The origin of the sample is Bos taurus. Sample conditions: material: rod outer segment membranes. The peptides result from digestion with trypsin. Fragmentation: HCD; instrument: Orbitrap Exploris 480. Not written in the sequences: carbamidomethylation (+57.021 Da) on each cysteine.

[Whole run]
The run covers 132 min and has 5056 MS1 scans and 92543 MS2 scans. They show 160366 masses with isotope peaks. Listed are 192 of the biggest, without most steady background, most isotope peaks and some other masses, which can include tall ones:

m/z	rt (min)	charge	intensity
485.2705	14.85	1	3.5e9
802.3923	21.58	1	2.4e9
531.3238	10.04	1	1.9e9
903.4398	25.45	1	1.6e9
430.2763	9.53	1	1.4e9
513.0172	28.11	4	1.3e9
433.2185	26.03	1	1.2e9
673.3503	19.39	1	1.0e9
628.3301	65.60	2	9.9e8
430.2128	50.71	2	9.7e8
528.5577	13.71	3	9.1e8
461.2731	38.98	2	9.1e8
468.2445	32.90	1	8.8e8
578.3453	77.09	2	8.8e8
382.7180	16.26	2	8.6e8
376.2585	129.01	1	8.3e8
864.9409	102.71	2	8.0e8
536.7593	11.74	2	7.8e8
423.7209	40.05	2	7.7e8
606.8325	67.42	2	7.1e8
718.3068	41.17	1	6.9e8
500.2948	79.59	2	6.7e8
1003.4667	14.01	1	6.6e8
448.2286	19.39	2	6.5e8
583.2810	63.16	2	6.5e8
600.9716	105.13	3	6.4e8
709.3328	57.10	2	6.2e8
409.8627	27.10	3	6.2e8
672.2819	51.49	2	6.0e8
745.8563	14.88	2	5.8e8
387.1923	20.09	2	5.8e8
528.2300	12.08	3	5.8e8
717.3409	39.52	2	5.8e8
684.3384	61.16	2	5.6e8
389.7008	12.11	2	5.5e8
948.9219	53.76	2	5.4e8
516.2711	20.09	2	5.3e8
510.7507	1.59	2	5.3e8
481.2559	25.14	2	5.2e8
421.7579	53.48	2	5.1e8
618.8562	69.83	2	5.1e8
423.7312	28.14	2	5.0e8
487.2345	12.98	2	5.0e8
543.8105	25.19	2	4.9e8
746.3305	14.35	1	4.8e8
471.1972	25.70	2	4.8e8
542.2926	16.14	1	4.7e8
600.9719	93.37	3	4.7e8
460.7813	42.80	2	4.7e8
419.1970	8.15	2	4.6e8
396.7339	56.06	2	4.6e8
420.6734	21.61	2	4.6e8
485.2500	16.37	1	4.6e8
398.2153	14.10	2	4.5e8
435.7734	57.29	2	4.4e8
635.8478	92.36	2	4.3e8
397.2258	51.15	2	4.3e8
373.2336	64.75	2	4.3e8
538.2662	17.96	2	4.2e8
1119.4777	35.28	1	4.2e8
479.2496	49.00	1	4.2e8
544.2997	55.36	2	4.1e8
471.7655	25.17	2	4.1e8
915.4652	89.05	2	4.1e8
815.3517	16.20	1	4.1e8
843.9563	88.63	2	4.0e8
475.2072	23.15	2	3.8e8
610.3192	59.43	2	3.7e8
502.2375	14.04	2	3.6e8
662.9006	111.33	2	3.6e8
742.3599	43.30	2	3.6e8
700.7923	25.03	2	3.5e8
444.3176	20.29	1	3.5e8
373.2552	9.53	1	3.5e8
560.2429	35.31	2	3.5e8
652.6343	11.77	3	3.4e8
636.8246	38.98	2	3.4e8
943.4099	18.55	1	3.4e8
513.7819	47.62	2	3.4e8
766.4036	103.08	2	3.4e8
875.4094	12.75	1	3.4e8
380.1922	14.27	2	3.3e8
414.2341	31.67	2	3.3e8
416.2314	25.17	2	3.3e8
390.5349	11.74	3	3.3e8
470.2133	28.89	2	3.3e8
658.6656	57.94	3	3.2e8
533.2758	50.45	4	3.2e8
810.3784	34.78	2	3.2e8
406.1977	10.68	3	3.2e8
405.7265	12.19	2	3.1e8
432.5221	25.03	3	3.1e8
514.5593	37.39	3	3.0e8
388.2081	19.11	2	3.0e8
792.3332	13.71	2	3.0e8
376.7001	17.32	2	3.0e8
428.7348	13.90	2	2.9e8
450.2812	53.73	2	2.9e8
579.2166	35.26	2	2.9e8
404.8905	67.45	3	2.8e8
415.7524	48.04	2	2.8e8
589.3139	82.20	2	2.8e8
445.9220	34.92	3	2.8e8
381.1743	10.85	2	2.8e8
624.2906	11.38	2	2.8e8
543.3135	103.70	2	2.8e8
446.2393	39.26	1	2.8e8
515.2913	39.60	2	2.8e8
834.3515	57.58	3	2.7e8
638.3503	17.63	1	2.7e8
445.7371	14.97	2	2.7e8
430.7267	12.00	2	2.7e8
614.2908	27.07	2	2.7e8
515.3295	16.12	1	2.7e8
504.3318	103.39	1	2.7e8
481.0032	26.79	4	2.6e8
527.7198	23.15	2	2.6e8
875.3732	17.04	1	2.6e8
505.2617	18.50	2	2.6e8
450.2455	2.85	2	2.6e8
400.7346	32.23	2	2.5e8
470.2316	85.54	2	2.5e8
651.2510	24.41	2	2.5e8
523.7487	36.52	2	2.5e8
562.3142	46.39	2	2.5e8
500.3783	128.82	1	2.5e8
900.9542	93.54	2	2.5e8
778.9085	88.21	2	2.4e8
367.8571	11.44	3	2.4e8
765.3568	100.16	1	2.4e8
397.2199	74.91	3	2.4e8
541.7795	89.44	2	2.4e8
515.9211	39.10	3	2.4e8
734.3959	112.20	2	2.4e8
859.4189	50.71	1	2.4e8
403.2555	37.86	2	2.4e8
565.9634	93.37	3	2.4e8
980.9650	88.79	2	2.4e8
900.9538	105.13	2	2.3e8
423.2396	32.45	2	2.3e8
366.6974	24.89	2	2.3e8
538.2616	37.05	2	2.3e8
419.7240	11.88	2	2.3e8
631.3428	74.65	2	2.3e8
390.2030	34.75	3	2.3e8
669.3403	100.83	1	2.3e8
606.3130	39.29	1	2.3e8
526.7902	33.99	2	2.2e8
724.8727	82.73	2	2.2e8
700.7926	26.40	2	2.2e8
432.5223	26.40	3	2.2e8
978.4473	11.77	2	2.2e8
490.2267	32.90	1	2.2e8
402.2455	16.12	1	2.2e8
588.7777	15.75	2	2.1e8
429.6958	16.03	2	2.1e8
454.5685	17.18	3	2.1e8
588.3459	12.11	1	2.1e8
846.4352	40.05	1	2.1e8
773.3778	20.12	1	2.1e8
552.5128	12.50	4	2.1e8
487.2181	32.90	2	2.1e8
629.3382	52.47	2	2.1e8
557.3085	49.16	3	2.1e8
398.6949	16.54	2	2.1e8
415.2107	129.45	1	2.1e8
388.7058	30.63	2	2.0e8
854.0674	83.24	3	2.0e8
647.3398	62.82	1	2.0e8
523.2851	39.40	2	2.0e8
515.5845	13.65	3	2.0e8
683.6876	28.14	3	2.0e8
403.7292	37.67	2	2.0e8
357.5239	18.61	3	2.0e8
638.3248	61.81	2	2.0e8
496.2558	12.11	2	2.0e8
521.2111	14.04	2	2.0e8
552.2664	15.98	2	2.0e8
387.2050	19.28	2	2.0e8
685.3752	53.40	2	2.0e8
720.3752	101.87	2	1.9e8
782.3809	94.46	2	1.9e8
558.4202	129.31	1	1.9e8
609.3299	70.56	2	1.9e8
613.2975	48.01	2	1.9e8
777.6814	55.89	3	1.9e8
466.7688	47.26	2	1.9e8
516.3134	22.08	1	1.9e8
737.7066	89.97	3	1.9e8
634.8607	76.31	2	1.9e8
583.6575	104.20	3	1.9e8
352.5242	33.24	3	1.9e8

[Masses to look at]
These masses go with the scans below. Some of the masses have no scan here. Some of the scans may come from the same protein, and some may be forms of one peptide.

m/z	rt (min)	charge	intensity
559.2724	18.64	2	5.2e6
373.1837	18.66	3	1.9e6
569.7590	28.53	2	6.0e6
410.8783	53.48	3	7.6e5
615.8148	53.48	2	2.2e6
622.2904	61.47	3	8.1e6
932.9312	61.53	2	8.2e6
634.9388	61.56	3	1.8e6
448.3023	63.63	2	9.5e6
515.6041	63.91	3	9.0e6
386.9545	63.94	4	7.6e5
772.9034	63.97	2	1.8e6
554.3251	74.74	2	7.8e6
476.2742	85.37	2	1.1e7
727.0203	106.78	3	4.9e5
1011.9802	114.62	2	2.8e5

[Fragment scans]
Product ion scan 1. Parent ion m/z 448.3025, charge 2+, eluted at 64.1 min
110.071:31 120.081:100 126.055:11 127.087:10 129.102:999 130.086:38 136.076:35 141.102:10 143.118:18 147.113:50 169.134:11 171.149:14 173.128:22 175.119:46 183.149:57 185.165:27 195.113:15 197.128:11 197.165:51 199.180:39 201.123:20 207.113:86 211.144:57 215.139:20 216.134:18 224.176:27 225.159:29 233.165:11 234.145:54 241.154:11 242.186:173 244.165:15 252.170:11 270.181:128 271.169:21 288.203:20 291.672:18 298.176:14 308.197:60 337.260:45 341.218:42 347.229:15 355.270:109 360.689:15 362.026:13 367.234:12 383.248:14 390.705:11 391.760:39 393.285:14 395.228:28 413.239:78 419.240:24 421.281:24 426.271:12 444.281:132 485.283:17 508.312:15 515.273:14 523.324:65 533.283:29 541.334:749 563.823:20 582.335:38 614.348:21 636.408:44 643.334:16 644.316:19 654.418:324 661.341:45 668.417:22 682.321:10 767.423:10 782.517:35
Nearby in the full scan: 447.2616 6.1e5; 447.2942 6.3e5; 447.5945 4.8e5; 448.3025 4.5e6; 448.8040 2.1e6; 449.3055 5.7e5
Marked peaks: 147.11 (y1+ +K), 234.15 (y2+ +S), 347.23 (y3+ +L), 444.28 (y4+ +P), 541.33 (y5+ +P), 271.17 (y5++), 654.42 (y6+ +L), 782.52 (y7+ +K), 391.76 (y7++), 242.19 (b2+ +LK), 355.27 (b3+ +L), 129.10 (y1-H2O+), 130.09 (y1-NH3+), 216.13 (y2-H2O+), 426.27 (y4-H2O+), 523.32 (y5-H2O+), 636.41 (y6-H2O+), 383.25 (y7-NH3++), 224.18 (b2-H2O+), 225.16 (b2-NH3+), 337.26 (b3-H2O+), 173.13 (internal LS-CO), 183.15 (internal LP-CO), 195.11 (internal PP), 201.12 (internal LS), 211.14 (internal LP), 298.18 (internal PLS), 308.20 (internal LPP), 395.23 (internal PPLS), 421.28 (internal LPPL)
Interpretation: LKLPPLSK - near certain

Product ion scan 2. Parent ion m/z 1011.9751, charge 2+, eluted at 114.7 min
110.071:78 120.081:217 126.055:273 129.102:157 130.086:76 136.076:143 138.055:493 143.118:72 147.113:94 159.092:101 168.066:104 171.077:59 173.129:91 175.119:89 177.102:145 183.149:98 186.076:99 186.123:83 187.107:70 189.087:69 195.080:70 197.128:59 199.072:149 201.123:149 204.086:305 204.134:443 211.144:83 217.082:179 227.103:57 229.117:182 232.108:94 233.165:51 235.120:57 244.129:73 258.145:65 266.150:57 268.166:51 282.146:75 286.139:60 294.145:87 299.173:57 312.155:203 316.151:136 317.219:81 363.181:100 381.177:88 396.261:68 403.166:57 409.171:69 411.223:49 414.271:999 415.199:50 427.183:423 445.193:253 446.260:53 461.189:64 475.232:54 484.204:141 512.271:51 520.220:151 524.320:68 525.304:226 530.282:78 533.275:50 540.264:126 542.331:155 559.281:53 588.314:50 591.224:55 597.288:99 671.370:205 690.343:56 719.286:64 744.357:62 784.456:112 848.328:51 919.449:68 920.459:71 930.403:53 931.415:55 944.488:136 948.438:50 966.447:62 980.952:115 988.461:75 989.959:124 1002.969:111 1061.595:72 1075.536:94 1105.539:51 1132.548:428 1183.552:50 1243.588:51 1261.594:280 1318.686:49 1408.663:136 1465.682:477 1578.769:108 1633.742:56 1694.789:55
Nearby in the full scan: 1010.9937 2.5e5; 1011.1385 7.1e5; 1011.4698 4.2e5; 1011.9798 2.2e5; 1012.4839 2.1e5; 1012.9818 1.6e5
Marked peaks: 147.11 (y1+ +K), 204.13 (y2+ +G), 317.22 (y3+ +I), 414.27 (y4+ +P), 542.33 (y5+ +Q), 671.37 (y6+ +E), 784.46 (y7+ +L), 944.49 (y8+ +C), 1075.54 (y9+ +M), 1132.55 (y10+ +G), 1261.59 (y11+ +E), 1408.66 (y12+ +F), 1465.68 (y13+ +G), 1578.77 (y14+ +L), 217.08 (b2+ +ES), 445.19 (b4+ +LD), 948.44 (b9+), 129.10 (y1-H2O+), 130.09 (y1-NH3+), 186.12 (y2-H2O+), 187.11 (y2-NH3+), 396.26 (y4-H2O+), 525.30 (y5-NH3+), 1243.59 (y11-H2O+), 199.07 (b2-H2O+), 312.16 (b3-H2O+), 427.18 (b4-H2O+), 540.26 (b5-H2O+), 597.29 (b6-H2O+), 744.36 (b7-H2O+), 189.09 (a2+), 1002.97 (p-H2O++), 173.13 (internal SL-CO), 183.15 (internal PI-CO), 201.12 (internal SL), 211.14 (internal PI), 229.12 (internal LD), 268.17 (internal PIG), 286.14 (internal DLG), 316.15 (internal SLD), 403.17 (internal CLE), 120.08 (Imm-F)
Interpretation: ESLDLGFEGMCLEQPIGK - near certain

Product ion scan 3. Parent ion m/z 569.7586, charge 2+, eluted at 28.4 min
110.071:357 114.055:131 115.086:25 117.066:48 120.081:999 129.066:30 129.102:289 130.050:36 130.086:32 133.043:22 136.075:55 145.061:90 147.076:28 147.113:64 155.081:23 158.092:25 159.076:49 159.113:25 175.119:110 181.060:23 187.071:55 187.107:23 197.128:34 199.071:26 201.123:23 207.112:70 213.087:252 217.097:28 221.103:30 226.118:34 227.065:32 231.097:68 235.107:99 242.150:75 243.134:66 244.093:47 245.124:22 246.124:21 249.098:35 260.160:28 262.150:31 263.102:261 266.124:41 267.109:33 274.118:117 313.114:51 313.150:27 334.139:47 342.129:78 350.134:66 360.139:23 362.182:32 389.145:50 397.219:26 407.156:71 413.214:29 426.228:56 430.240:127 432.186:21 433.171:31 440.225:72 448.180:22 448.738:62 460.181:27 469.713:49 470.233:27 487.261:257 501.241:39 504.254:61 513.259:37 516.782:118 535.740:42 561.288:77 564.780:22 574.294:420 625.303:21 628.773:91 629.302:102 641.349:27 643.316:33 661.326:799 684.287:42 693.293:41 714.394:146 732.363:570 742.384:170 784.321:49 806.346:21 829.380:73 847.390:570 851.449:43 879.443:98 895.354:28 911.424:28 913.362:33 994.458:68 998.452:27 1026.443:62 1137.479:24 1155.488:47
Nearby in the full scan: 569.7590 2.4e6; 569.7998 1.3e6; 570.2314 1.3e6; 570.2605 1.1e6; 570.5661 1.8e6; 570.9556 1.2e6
Marked peaks: 175.12 (y1+ +R), 262.15 (y2+ +S), 430.24 (y4+ +PA), 487.26 (y5+ +G), 574.29 (y6+ +S), 661.33 (y7+ +S), 732.36 (y8+ +A), 847.39 (y9+ +D), 994.46 (y10+ +F), 145.06 (b2+ +GS), 407.16 (b4+ +FD), 158.09 (y1-NH3+), 245.12 (y2-NH3+), 413.21 (y4-NH3+), 470.23 (y5-NH3+), 643.32 (y7-H2O+), 829.38 (y9-H2O+), 274.12 (b3-H2O+), 389.15 (b4-H2O+), 460.18 (b5-H2O+), 117.07 (a2+), 155.08 (internal GP), 159.08 (internal AS), 187.07 (internal DA), 207.11 (internal SF-CO), 217.10 (internal SF-H2O), 226.12 (internal GPA), 235.11 (internal SF), 263.10 (internal FD), 313.15 (internal SGPA), 334.14 (internal FDA), 350.13 (internal SFD), 120.08 (Imm-F)
Interpretation: GSFDASSGPASR - near certain

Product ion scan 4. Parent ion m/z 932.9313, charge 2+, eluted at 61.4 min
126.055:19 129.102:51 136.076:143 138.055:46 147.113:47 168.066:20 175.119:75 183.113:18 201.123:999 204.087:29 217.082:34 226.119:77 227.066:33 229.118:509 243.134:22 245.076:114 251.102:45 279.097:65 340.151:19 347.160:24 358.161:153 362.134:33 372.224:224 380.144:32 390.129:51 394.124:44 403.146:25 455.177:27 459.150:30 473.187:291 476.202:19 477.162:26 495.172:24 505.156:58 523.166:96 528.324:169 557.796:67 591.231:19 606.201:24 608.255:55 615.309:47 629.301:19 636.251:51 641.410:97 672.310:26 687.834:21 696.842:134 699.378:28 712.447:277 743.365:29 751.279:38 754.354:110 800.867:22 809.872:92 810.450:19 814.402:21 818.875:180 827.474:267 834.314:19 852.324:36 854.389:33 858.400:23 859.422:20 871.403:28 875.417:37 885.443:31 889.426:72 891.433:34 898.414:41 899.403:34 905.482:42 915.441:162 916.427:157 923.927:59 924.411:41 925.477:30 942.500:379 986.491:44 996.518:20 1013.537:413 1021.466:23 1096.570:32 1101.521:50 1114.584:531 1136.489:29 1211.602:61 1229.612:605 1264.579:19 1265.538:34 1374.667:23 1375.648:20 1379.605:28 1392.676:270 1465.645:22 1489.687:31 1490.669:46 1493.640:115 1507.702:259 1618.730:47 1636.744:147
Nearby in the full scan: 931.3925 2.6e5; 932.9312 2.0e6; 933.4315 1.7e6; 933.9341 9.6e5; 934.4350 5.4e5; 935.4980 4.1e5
Marked peaks: 147.11 (y1+ +K), 372.22 (y3+ +PQ), 528.32 (y4+ +R), 641.41 (y5+ +L), 712.45 (y6+ +A), 827.47 (y7+ +D), 942.50 (y8+ +D), 1013.54 (y9+ +A), 1114.58 (y10+ +T), 557.80 (y10++), 1229.61 (y11+ +D), 615.31 (y11++), 1392.68 (y12+ +Y), 696.84 (y12++), 1507.70 (y13+ +D), 754.35 (y13++), 1636.74 (y14+ +E), 818.88 (y14++), 875.42 (y15++ +I), 229.12 (b2+ +DI), 358.16 (b3+ +E), 473.19 (b4+ +D), 636.25 (b5+ +Y), 751.28 (b6+ +D), 852.32 (b7+ +T), 1493.64 (b13+), 129.10 (y1-H2O+), 810.45 (y7-NH3+), 925.48 (y8-NH3+), 996.52 (y9-NH3+), 1096.57 (y10-H2O+), 1211.60 (y11-H2O+), 1374.67 (y12-H2O+), 1375.65 (y12-NH3+), 687.83 (y12-H2O++), 1489.69 (y13-H2O+), 1490.67 (y13-NH3+), 1618.73 (y14-H2O+), 809.87 (y14-H2O++), 340.15 (b3-H2O+), 455.18 (b4-H2O+), 834.31 (b7-H2O+), 201.12 (a2+), 608.26 (a5+), 1465.65 (a13+), 923.93 (p-H2O++), 924.41 (p-NH3++), 217.08 (internal DT), 226.12 (internal PQ), 227.07 (internal ED-H2O), 243.13 (internal IE), 245.08 (internal ED), 251.10 (internal DY-CO), 279.10 (internal DY), 362.13 (internal YDT-H2O), 380.14 (internal YDT), 394.12 (internal DYD), 403.15 (internal DTAD), 495.17 (internal DYDT), 523.17 (internal EDYD), 136.08 (Imm-Y)
Interpretation: DIEDYDTADDALRPQK - near certain

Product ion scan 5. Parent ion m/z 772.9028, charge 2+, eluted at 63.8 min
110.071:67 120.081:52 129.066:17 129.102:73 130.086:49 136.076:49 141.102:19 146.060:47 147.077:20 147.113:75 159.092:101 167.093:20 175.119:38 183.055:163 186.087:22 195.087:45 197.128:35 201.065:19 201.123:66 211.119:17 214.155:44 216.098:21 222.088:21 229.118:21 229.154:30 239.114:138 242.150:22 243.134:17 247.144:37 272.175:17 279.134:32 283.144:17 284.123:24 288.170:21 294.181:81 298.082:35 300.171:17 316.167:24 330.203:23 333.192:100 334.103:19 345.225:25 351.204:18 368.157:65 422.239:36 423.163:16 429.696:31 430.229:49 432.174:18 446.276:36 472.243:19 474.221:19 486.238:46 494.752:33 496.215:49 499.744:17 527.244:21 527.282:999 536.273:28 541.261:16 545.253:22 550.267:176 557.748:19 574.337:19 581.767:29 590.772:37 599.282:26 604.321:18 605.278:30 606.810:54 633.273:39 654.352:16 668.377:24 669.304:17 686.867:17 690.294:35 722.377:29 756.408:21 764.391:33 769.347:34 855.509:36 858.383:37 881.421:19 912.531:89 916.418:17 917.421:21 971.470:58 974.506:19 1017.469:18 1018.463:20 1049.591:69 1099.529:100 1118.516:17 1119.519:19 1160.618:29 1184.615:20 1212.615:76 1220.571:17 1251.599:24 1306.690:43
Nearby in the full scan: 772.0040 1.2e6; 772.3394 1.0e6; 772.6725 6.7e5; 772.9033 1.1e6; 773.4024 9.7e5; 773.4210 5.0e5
Marked peaks: 147.11 (y1+ +K), 333.19 (y2+ +W), 446.28 (y3+ +L), 574.34 (y4+ +Q), 855.51 (y7+ +PAL), 912.53 (y8+ +G), 1049.59 (y9+ +H), 1306.69 (y11+ +EQ), 722.38 (y12++ +H), 239.11 (b2+ +TH), 368.16 (b3+ +E), 496.22 (b4+ +Q), 633.27 (b5+ +H), 690.29 (b6+ +G), 858.38 (b8+ +PA), 429.70 (b8++), 971.47 (b9+ +L), 486.24 (b9++), 1099.53 (b10+ +Q), 550.27 (b10++), 1212.62 (b11+ +L), 606.81 (b11++), 129.10 (y1-H2O+), 130.09 (y1-NH3+), 316.17 (y2-NH3+), 1160.62 (y10-NH3+), 541.26 (b10-H2O++), 211.12 (a2+), 605.28 (a5+), 1184.62 (a11+), 764.39 (p-NH3++), 110.07 (Imm-H), 159.09 (Imm-W)
Interpretation: THEQHGPALQLWK - near certain

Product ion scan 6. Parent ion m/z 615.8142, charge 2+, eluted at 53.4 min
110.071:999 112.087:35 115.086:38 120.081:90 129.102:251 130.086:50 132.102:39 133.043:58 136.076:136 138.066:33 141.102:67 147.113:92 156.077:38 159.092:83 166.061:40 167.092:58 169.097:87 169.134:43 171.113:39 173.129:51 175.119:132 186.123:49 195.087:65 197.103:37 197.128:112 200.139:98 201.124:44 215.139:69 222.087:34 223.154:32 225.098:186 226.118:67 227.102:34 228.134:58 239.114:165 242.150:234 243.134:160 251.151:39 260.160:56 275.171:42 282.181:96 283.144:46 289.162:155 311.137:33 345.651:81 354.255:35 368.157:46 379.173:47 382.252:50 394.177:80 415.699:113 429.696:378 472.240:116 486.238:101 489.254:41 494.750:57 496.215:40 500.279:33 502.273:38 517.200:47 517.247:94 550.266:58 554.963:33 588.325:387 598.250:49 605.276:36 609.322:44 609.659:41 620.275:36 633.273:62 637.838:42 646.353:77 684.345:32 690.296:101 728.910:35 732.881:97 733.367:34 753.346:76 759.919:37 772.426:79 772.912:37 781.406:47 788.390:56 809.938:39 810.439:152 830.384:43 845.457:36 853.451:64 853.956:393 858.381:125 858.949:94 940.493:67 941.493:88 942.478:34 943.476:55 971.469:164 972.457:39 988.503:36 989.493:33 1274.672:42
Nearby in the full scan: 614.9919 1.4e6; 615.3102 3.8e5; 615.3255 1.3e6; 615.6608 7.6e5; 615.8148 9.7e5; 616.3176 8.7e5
Compared with scan 5, this peptide measures about 314.18 Da lighter. Recurring here: that scan's b4+, b5+, b6+, b8+, b8++, b9+, b9++ and b10++. Shifted by that mass: that scan's y3+ to 132.10 (y1+ here), y4+ to 260.16 (y2+ here).
Marked peaks: 132.10 (y1+ +L), 260.16 (y2+ +Q), 239.11 (b2+ +TH), 368.16 (b3+ +E), 496.22 (b4+ +Q), 633.27 (b5+ +H), 690.30 (b6+ +G), 345.65 (b6++), 394.18 (b7++ +P), 858.38 (b8+ +A), 429.70 (b8++), 971.47 (b9+ +L), 486.24 (b9++), 550.27 (b10++ +Q), 242.15 (y2-H2O+), 243.13 (y2-NH3+), 605.28 (a5+), 830.38 (a8+), 943.48 (a9+), 226.12 (internal GPA), 282.18 (internal PAL), 110.07 (Imm-H)
Interpretation: THEQHGPALQL - near certain

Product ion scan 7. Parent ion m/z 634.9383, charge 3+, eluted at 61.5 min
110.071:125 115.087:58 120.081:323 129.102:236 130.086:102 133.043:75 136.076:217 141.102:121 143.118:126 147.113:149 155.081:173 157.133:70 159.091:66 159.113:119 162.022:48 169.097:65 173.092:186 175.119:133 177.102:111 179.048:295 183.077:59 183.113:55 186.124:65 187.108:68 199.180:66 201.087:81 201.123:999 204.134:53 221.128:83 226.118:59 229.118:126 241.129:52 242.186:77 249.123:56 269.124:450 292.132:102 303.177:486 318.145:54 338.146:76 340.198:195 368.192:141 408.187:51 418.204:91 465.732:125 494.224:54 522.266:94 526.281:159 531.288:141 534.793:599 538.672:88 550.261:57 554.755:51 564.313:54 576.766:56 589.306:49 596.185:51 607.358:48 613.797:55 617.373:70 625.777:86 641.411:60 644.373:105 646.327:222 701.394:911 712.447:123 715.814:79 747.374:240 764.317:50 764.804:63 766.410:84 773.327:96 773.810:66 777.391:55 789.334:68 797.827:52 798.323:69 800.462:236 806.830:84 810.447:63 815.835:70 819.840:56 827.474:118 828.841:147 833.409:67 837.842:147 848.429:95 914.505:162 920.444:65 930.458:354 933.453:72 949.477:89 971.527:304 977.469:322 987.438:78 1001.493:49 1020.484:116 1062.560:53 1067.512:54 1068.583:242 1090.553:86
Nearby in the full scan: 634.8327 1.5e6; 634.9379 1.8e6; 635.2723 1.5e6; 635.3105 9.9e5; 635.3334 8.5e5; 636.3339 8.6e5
Relative to scan 4, the neutral mass is about 37.95 Da heavier. Shared peaks include that scan's b2+, y1+, y5+, y6+ and y7+. Shifted by that mass, divided by the ion's charge: scan 4's y10++ to 576.77, y12++ to 715.81, y13++ to 773.33, y14++ to 837.84.
Marked peaks: 147.11 (y1+ +K), 641.41 (y5+), 712.45 (y6+ +A), 827.47 (y7+ +D), 576.77 (y10++ +TAD(ca)), 715.81 (y12++ +YD), 773.33 (y13++ +D), 837.84 (y14++ +E), 229.12 (b2+ +DI), 129.10 (y1-H2O+), 130.09 (y1-NH3+), 810.45 (y7-NH3+), 764.32 (y13-H2O++), 828.84 (y14-H2O++), 201.12 (a2+), 136.08 (Imm-Y)
Interpretation: DIEDYDTADDALRPQK, carrying a calcium ion in place of two protons (+37.947 Da) at an undetermined site - likely

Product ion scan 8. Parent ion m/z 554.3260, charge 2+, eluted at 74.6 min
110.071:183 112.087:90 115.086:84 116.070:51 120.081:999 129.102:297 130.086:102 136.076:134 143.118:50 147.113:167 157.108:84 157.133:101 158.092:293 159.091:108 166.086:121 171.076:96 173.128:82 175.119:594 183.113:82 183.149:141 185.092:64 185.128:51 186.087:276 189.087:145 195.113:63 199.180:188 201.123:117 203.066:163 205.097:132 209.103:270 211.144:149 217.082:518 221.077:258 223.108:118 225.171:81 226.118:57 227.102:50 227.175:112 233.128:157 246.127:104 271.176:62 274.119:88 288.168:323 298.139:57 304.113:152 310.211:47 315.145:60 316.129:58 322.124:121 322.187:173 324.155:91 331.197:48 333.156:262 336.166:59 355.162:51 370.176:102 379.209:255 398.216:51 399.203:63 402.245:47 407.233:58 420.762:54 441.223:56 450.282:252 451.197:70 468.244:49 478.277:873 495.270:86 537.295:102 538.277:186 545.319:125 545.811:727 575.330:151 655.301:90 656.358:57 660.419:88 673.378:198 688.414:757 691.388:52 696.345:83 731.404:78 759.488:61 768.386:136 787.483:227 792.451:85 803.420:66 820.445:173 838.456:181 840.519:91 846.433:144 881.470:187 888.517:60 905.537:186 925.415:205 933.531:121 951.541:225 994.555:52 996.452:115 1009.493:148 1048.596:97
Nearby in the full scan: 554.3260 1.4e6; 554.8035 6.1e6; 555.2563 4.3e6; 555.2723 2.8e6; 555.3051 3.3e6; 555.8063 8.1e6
Marked peaks: 175.12 (y1+ +R), 691.39 (y5+), 838.46 (y6+ +F), 951.54 (y7+ +L), 545.32 (b4+), 673.38 (b5+ +Q), 820.45 (b6+ +F), 933.53 (b7+ +L), 157.11 (y1-H2O+), 158.09 (y1-NH3+), 271.18 (y2-NH3+), 656.36 (b5-NH3+), 803.42 (b6-NH3+), 792.45 (a6+), 905.54 (a7+), 545.81 (p-NH3++), 112.09 (Imm-R-NH3), 120.08 (Imm-F)
Interpretation: RLFQQFLR - near certain

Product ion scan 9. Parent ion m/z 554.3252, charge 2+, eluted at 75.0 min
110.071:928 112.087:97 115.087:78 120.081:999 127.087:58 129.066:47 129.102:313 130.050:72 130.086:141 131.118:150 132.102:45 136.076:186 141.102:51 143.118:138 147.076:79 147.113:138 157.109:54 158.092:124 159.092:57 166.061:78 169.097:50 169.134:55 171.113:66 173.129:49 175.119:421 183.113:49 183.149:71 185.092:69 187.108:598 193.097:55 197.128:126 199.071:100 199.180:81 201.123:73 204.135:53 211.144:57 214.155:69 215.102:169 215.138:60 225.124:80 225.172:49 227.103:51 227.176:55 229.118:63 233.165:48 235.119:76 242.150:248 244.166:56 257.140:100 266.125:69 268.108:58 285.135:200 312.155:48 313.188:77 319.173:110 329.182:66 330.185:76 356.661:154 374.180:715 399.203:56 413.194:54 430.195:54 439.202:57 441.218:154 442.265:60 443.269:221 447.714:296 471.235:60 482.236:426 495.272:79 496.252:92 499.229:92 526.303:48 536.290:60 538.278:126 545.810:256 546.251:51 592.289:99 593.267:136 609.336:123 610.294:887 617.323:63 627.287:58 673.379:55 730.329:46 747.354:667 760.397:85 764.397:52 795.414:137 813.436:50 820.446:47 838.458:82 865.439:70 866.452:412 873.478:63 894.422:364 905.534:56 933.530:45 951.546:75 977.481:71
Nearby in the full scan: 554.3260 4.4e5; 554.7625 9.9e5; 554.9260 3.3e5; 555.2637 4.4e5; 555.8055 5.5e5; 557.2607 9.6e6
Same precursor as scan 8 and at about the same time. Recurring here: that scan's b5+, b6+, b7+, y1+, y6+ and y7+.
Marked peaks: 175.12 (y1+ +R), 838.46 (y6+), 951.55 (y7+ +L), 673.38 (b5+), 820.45 (b6+ +F), 933.53 (b7+ +L), 157.11 (y1-H2O+), 158.09 (y1-NH3+), 905.53 (a7+), 545.81 (p-NH3++), 112.09 (Imm-R-NH3), 120.08 (Imm-F)
Interpretation: RLFQQFLR - very likely

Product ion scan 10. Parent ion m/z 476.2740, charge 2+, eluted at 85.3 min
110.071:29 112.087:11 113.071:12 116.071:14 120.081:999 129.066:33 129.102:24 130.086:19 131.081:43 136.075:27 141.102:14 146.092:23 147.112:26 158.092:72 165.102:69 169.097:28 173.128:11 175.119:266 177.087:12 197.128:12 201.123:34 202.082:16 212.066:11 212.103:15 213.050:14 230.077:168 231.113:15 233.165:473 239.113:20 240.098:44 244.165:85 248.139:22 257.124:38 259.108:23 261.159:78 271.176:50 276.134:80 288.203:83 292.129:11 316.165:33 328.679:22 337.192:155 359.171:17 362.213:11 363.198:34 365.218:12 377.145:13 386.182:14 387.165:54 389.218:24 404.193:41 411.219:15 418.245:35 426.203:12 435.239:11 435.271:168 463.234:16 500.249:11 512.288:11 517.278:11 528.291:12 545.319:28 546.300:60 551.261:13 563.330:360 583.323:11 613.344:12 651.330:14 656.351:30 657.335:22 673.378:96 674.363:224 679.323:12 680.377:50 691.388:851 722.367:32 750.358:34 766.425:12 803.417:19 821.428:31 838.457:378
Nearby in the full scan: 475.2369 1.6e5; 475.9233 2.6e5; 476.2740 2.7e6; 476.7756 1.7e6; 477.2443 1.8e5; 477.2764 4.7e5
Against scan 9, the neutral mass is about 156.10 Da lighter. Shared peaks include that scan's y1+ and y6+. Shifted by that mass: that scan's b5+ to 517.28 (b4+ here).
Marked peaks: 175.12 (y1+ +R), 288.20 (y2+ +L), 435.27 (y3+ +F), 563.33 (y4+ +Q), 691.39 (y5+ +Q), 838.46 (y6+ +F), 261.16 (b2+ +LF), 389.22 (b3+ +Q), 517.28 (b4+ +Q), 158.09 (y1-NH3+), 271.18 (y2-NH3+), 418.25 (y3-NH3+), 545.32 (y4-H2O+), 546.30 (y4-NH3+), 674.36 (y5-NH3+), 821.43 (y6-NH3+), 411.22 (y6-NH3++), 500.25 (b4-NH3+), 233.17 (a2+), 248.14 (internal FQ-CO), 257.12 (internal QQ), 276.13 (internal FQ), 404.19 (internal FQQ), 551.26 (internal FQQF), 112.09 (Imm-R-NH3), 120.08 (Imm-F)
Interpretation: LFQQFLR - near certain

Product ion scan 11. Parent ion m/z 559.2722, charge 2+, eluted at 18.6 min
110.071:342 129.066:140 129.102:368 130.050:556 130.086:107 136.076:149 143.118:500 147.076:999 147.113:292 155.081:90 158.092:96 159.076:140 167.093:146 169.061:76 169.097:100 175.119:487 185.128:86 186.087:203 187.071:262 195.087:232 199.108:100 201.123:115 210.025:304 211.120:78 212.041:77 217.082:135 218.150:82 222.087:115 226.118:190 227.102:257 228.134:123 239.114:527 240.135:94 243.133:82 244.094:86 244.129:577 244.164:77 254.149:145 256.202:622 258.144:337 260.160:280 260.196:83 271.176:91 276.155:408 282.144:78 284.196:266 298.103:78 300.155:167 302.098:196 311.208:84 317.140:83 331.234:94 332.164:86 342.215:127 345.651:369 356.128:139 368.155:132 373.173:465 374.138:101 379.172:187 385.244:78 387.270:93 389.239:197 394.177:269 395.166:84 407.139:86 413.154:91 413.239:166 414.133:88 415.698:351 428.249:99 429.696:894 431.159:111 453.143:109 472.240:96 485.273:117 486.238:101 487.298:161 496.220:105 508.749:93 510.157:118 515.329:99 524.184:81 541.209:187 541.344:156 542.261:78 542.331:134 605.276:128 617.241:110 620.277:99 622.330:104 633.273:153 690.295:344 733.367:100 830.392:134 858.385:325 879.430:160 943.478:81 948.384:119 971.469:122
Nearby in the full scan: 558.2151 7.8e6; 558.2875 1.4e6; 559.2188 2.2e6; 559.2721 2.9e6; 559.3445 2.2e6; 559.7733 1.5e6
Against scan 6, the neutral mass is about 113.08 Da lighter. Shared peaks include that scan's b5+, b6+, b6++, b7++, b8+, b8++, b9+ and b9++. Moved by the same mass: that scan's y2+ to 147.08 (y1+ here).
Marked peaks: 147.08 (y1+ +Q), 260.16 (y2+ +L), 428.25 (y4+ +PA), 485.27 (y5+ +G), 622.33 (y6+ +H), 879.43 (y8+ +EQ), 508.75 (y9++ +H), 239.11 (b2+ +TH), 368.16 (b3+ +E), 496.22 (b4+ +Q), 633.27 (b5+ +H), 317.14 (b5++), 690.30 (b6+ +G), 345.65 (b6++), 394.18 (b7++ +P), 858.39 (b8+ +A), 429.70 (b8++), 971.47 (b9+ +L), 486.24 (b9++), 129.07 (y1-H2O+), 130.05 (y1-NH3+), 243.13 (y2-NH3+), 733.37 (y7-NH3+), 211.12 (a2+), 605.28 (a5+), 830.39 (a8+), 943.48 (a9+), 226.12 (internal GPA), 395.17 (internal HEQ), 110.07 (Imm-H)
Interpretation: THEQHGPALQ - near certain

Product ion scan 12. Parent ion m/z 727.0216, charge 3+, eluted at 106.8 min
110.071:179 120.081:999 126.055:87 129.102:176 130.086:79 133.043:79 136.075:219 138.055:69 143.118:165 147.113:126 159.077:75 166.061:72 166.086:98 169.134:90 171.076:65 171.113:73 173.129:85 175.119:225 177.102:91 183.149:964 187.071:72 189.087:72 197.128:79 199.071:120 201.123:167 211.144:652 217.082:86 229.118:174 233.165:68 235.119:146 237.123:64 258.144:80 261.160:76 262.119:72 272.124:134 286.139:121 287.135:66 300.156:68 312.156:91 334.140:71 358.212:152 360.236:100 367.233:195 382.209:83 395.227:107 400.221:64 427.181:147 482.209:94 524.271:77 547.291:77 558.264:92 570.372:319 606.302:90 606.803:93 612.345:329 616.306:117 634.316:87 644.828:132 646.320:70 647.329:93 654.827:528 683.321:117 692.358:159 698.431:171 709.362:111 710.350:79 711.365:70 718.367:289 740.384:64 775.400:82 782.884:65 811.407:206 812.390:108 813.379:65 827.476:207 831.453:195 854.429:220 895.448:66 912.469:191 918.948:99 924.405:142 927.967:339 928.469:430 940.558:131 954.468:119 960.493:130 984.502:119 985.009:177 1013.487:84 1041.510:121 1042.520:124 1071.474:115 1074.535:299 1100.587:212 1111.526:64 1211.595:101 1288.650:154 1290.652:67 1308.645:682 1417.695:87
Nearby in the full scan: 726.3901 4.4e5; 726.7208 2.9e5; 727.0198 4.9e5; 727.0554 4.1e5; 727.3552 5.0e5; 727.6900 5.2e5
Compared with scan 2, this peptide measures about 156.11 Da heavier. The peaks in common include scan 2's b2+. Moved by the same mass: scan 2's y2+ to 360.24 (y3+ here), y4+ to 570.37 (y5+ here), y5+ to 698.43 (y6+ here), y6+ to 827.48 (y7+ here), y7+ to 940.56 (y8+ here).
Marked peaks: 175.12 (y1+ +R), 360.24 (y3+ +GK), 570.37 (y5+ +PI), 698.43 (y6+ +Q), 827.48 (y7+ +E), 940.56 (y8+ +L), 1100.59 (y9+ +C), 1288.65 (y11+ +GM), 644.83 (y11++), 1417.70 (y12+ +E), 782.88 (y13++ +F), 217.08 (b2+ +ES), 199.07 (b2-H2O+), 312.16 (b3-H2O+), 427.18 (b4-H2O+), 189.09 (a2+), 286.14 (internal DLG), 334.14 (internal GFE), 120.08 (Imm-F), 133.04 (Imm-C(cam))
Interpretation: ESLDLGFEGMCLEQPIGKR - near certain
Probably co-isolated: IPIFSAAGLPHNEIAAQICR/3 at m/z 726.72, with 211.14 (b2+), 647.33 (y5+), 718.37 (y6+), 831.45 (y7+), 960.49 (y8+), 1074.54 (y9+), 1211.60 (y10+), 1308.65 (y11+)

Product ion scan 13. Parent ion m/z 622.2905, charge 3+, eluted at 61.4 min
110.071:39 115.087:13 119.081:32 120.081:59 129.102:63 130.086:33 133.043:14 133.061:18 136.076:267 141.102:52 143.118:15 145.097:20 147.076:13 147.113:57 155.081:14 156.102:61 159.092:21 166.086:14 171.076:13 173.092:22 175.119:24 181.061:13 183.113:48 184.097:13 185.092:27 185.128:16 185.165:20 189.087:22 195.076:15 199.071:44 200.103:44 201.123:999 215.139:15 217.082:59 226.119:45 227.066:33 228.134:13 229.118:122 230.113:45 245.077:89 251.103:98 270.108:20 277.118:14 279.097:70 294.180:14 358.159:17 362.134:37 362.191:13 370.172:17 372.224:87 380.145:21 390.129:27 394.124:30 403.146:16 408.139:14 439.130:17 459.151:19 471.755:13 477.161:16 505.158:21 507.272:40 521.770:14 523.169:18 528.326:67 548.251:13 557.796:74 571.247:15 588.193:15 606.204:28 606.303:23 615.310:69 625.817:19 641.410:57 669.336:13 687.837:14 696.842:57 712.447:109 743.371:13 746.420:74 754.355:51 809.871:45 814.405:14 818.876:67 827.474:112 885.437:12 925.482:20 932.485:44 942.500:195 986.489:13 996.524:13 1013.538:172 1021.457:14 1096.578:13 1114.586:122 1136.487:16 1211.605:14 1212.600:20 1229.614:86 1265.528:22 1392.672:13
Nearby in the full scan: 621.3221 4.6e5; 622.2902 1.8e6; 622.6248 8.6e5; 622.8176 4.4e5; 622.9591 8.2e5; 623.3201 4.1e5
Same neutral mass as scan 4, at another charge and at about the same time. Recurring here: scan 4's y10+, y10++, y11+, y11++, y12+, y12++, y13++ and y14++.
Marked peaks: 147.11 (y1+ +K), 372.22 (y3+ +PQ), 528.33 (y4+ +R), 641.41 (y5+ +L), 712.45 (y6+ +A), 827.47 (y7+ +D), 942.50 (y8+ +D), 471.76 (y8++), 1013.54 (y9+ +A), 507.27 (y9++), 1114.59 (y10+ +T), 557.80 (y10++), 1229.61 (y11+ +D), 615.31 (y11++), 1392.67 (y12+ +Y), 696.84 (y12++), 754.36 (y13++ +D), 818.88 (y14++ +E), 229.12 (b2+ +DI), 358.16 (b3+ +E), 129.10 (y1-H2O+), 130.09 (y1-NH3+), 925.48 (y8-NH3+), 1096.58 (y10-H2O+), 1211.61 (y11-H2O+), 606.30 (y11-H2O++), 687.84 (y12-H2O++), 809.87 (y14-H2O++), 201.12 (a2+), 145.10 (internal TA-CO), 155.08 (internal TA-H2O), 173.09 (internal TA), 185.13 (internal AL), 189.09 (internal DT-CO), 199.07 (internal DT-H2O), 217.08 (internal DT), 226.12 (internal PQ), 227.07 (internal ED-H2O), 245.08 (internal ED), 251.10 (internal DY-CO), 279.10 (internal DY), 362.13 (internal YDT-H2O), 380.15 (internal YDT), 390.13 (internal EDY-H2O), 394.12 (internal DYD), 403.15 (internal DTAD), 408.14 (internal EDY), 523.17 (internal EDYD), 136.08 (Imm-Y), 1212.60 (y11-H2O+ isotope)
Interpretation: DIEDYDTADDALRPQK - near certain

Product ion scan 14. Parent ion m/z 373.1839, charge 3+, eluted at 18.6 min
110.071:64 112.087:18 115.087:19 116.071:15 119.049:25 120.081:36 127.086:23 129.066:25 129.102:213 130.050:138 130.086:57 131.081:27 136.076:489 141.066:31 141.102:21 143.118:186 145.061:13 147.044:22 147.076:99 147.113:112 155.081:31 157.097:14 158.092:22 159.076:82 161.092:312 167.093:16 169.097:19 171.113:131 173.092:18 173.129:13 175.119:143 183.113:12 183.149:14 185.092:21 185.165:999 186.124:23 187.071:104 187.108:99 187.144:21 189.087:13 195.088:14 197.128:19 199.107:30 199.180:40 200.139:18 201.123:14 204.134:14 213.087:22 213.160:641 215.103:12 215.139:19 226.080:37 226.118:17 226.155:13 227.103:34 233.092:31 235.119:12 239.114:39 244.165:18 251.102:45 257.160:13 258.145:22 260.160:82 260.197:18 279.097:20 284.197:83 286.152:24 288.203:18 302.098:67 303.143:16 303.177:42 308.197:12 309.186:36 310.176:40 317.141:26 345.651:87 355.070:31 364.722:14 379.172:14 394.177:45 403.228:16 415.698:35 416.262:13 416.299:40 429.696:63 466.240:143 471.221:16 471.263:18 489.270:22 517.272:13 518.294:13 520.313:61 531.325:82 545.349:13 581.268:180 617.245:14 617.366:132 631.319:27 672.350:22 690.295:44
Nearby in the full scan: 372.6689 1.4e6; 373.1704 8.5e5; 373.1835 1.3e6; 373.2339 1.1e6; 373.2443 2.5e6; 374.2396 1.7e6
The same neutral mass as scan 11, at another charge and at about the same time. Shared peaks include scan 11's b2+, b5++, b6+, b6++, b7++, b8++, y1+ and y2+.
Marked peaks: 147.08 (y1+ +Q), 260.16 (y2+ +L), 239.11 (b2+ +TH), 317.14 (b5++ +EQH), 690.30 (b6+ +G), 345.65 (b6++), 394.18 (b7++ +P), 429.70 (b8++ +A), 129.07 (y1-H2O+), 130.05 (y1-NH3+), 110.07 (Imm-H)
Interpretation: THEQHGPALQ - toss-up

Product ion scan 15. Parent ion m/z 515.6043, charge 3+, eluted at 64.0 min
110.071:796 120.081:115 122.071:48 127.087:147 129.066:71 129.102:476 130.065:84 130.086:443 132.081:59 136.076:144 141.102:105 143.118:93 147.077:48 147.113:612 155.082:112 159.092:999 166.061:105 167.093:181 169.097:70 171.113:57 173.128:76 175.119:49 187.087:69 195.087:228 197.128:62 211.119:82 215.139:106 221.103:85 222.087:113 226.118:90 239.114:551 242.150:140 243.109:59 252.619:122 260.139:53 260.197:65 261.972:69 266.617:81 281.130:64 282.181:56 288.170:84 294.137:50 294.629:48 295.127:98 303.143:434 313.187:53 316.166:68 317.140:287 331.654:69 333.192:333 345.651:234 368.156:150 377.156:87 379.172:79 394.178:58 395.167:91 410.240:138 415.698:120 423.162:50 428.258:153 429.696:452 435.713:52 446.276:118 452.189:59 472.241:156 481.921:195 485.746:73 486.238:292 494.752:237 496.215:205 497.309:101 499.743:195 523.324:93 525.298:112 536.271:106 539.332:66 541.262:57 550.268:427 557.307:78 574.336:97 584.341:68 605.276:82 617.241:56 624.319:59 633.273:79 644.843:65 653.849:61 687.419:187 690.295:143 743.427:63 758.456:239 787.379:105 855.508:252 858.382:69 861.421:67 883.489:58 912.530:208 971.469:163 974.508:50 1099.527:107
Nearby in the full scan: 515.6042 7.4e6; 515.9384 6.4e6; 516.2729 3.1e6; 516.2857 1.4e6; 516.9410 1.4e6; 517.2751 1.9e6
The same neutral mass as scan 5, at another charge and at about the same time. Recurring here: that scan's b10+, b10++, y1+, y2+, y3+, y4+, y7+ and y8+.
Marked peaks: 147.11 (y1+ +K), 333.19 (y2+ +W), 446.28 (y3+ +L), 574.34 (y4+ +Q), 687.42 (y5+ +L), 758.46 (y6+ +A), 855.51 (y7+ +P), 428.26 (y7++), 912.53 (y8+ +G), 525.30 (y9++ +H), 653.85 (y11++ +EQ), 481.92 (y12+++ +H), 239.11 (b2+ +TH), 368.16 (b3+ +E), 496.22 (b4+ +Q), 633.27 (b5+ +H), 317.14 (b5++), 690.30 (b6+ +G), 345.65 (b6++), 394.18 (b7++ +P), 858.38 (b8+ +A), 429.70 (b8++), 971.47 (b9+ +L), 486.24 (b9++), 1099.53 (b10+ +Q), 550.27 (b10++), 129.10 (y1-H2O+), 130.09 (y1-NH3+), 316.17 (y2-NH3+), 557.31 (y4-NH3+), 644.84 (y11-H2O++), 221.10 (b2-H2O+), 541.26 (b10-H2O++), 211.12 (a2+), 605.28 (a5+), 127.09 (internal GP-CO), 141.10 (internal PA-CO), 155.08 (internal GP), 167.09 (internal HG-CO), 169.10 (internal PA), 195.09 (internal HG), 226.12 (internal GPA), 242.15 (internal LQ), 282.18 (internal PAL), 313.19 (internal ALQ), 377.16 (internal HEQ-H2O), 395.17 (internal HEQ), 410.24 (internal PALQ), 452.19 (internal EQHG), 523.32 (internal PALQL), 110.07 (Imm-H), 159.09 (Imm-W)
Interpretation: THEQHGPALQLWK - near certain

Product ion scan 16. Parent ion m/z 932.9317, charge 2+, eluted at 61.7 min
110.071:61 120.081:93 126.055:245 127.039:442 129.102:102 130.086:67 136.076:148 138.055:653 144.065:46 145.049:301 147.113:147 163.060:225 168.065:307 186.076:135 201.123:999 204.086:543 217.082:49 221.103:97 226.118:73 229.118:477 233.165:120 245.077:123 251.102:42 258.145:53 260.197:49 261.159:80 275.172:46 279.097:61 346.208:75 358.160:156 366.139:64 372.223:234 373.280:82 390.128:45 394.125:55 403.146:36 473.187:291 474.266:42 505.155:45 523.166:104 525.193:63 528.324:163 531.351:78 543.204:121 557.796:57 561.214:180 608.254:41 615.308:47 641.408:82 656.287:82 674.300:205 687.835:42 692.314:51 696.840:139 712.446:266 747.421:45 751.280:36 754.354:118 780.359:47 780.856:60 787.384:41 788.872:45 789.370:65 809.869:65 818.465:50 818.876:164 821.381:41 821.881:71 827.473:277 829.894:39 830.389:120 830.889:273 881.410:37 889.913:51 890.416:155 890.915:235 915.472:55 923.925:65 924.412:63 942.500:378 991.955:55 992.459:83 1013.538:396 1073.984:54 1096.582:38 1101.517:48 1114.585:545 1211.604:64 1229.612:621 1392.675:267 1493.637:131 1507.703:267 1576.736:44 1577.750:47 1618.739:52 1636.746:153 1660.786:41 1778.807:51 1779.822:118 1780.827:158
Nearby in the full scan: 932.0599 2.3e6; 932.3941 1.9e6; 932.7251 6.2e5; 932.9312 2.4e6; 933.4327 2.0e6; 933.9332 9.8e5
The same precursor as scan 4 and at about the same time. Recurring here: that scan's y11+, y11++, y12+, y12++, y13+, y13++, y14+ and y14++.
Marked peaks: 147.11 (y1+ +K), 275.17 (y2+ +Q), 372.22 (y3+ +P), 528.32 (y4+ +R), 641.41 (y5+ +L), 712.45 (y6+ +A), 827.47 (y7+ +D), 942.50 (y8+ +D), 1013.54 (y9+ +A), 1114.59 (y10+ +T), 557.80 (y10++), 1229.61 (y11+ +D), 615.31 (y11++), 1392.68 (y12+ +Y), 696.84 (y12++), 1507.70 (y13+ +D), 754.35 (y13++), 1636.75 (y14+ +E), 818.88 (y14++), 229.12 (b2+ +DI), 358.16 (b3+ +E), 473.19 (b4+ +D), 751.28 (b6+ +YD), 1493.64 (b13+), 129.10 (y1-H2O+), 130.09 (y1-NH3+), 258.15 (y2-NH3+), 1096.58 (y10-H2O+), 1211.60 (y11-H2O+), 687.84 (y12-H2O++), 1618.74 (y14-H2O+), 809.87 (y14-H2O++), 201.12 (a2+), 923.93 (p-H2O++), 924.41 (p-NH3++), 217.08 (internal DT), 226.12 (internal PQ), 245.08 (internal ED), 251.10 (internal DY-CO), 279.10 (internal DY), 394.13 (internal DYD), 403.15 (internal DTAD), 523.17 (internal EDYD), 136.08 (Imm-Y)
Interpretation: DIEDYDTADDALRPQK - near certain

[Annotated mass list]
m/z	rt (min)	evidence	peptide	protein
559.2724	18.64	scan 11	THEQHGPALQ	GRK1
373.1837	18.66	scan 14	THEQHGPALQ (uncertain)	GRK1, if the peptide is right
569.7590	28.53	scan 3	GSFDASSGPASR	GRK1
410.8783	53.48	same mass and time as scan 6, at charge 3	THEQHGPALQL	GRK1
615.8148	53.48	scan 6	THEQHGPALQL	GRK1
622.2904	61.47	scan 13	DIEDYDTADDALRPQK	GRK1
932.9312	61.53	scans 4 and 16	DIEDYDTADDALRPQK	GRK1
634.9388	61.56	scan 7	DIEDYDTADDALRPQK + a calcium ion in place of two protons (+37.947 Da) (site open) (uncertain)	GRK1, if the peptide is right
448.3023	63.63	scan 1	LKLPPLSK	GRK1
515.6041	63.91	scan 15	THEQHGPALQLWK	GRK1
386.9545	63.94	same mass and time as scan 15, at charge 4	THEQHGPALQLWK	GRK1
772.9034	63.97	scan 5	THEQHGPALQLWK	GRK1
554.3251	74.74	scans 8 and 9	RLFQQFLR	GRK1
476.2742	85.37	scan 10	LFQQFLR	GRK1
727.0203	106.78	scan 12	ESLDLGFEGMCLEQPIGKR	GRK1
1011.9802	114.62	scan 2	ESLDLGFEGMCLEQPIGK	GRK1

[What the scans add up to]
- Scans 1, 2, 3, 4, 5, 6, 8, 9, 10, 11, 12, 13, 15 and 16: 10 peptides of Rhodopsin kinase GRK1 (GRK1, P28327). These scans cover residues 20-31, 39-46 and 52-106 of its 561 residues. Scans 7 and 14 may belong here too.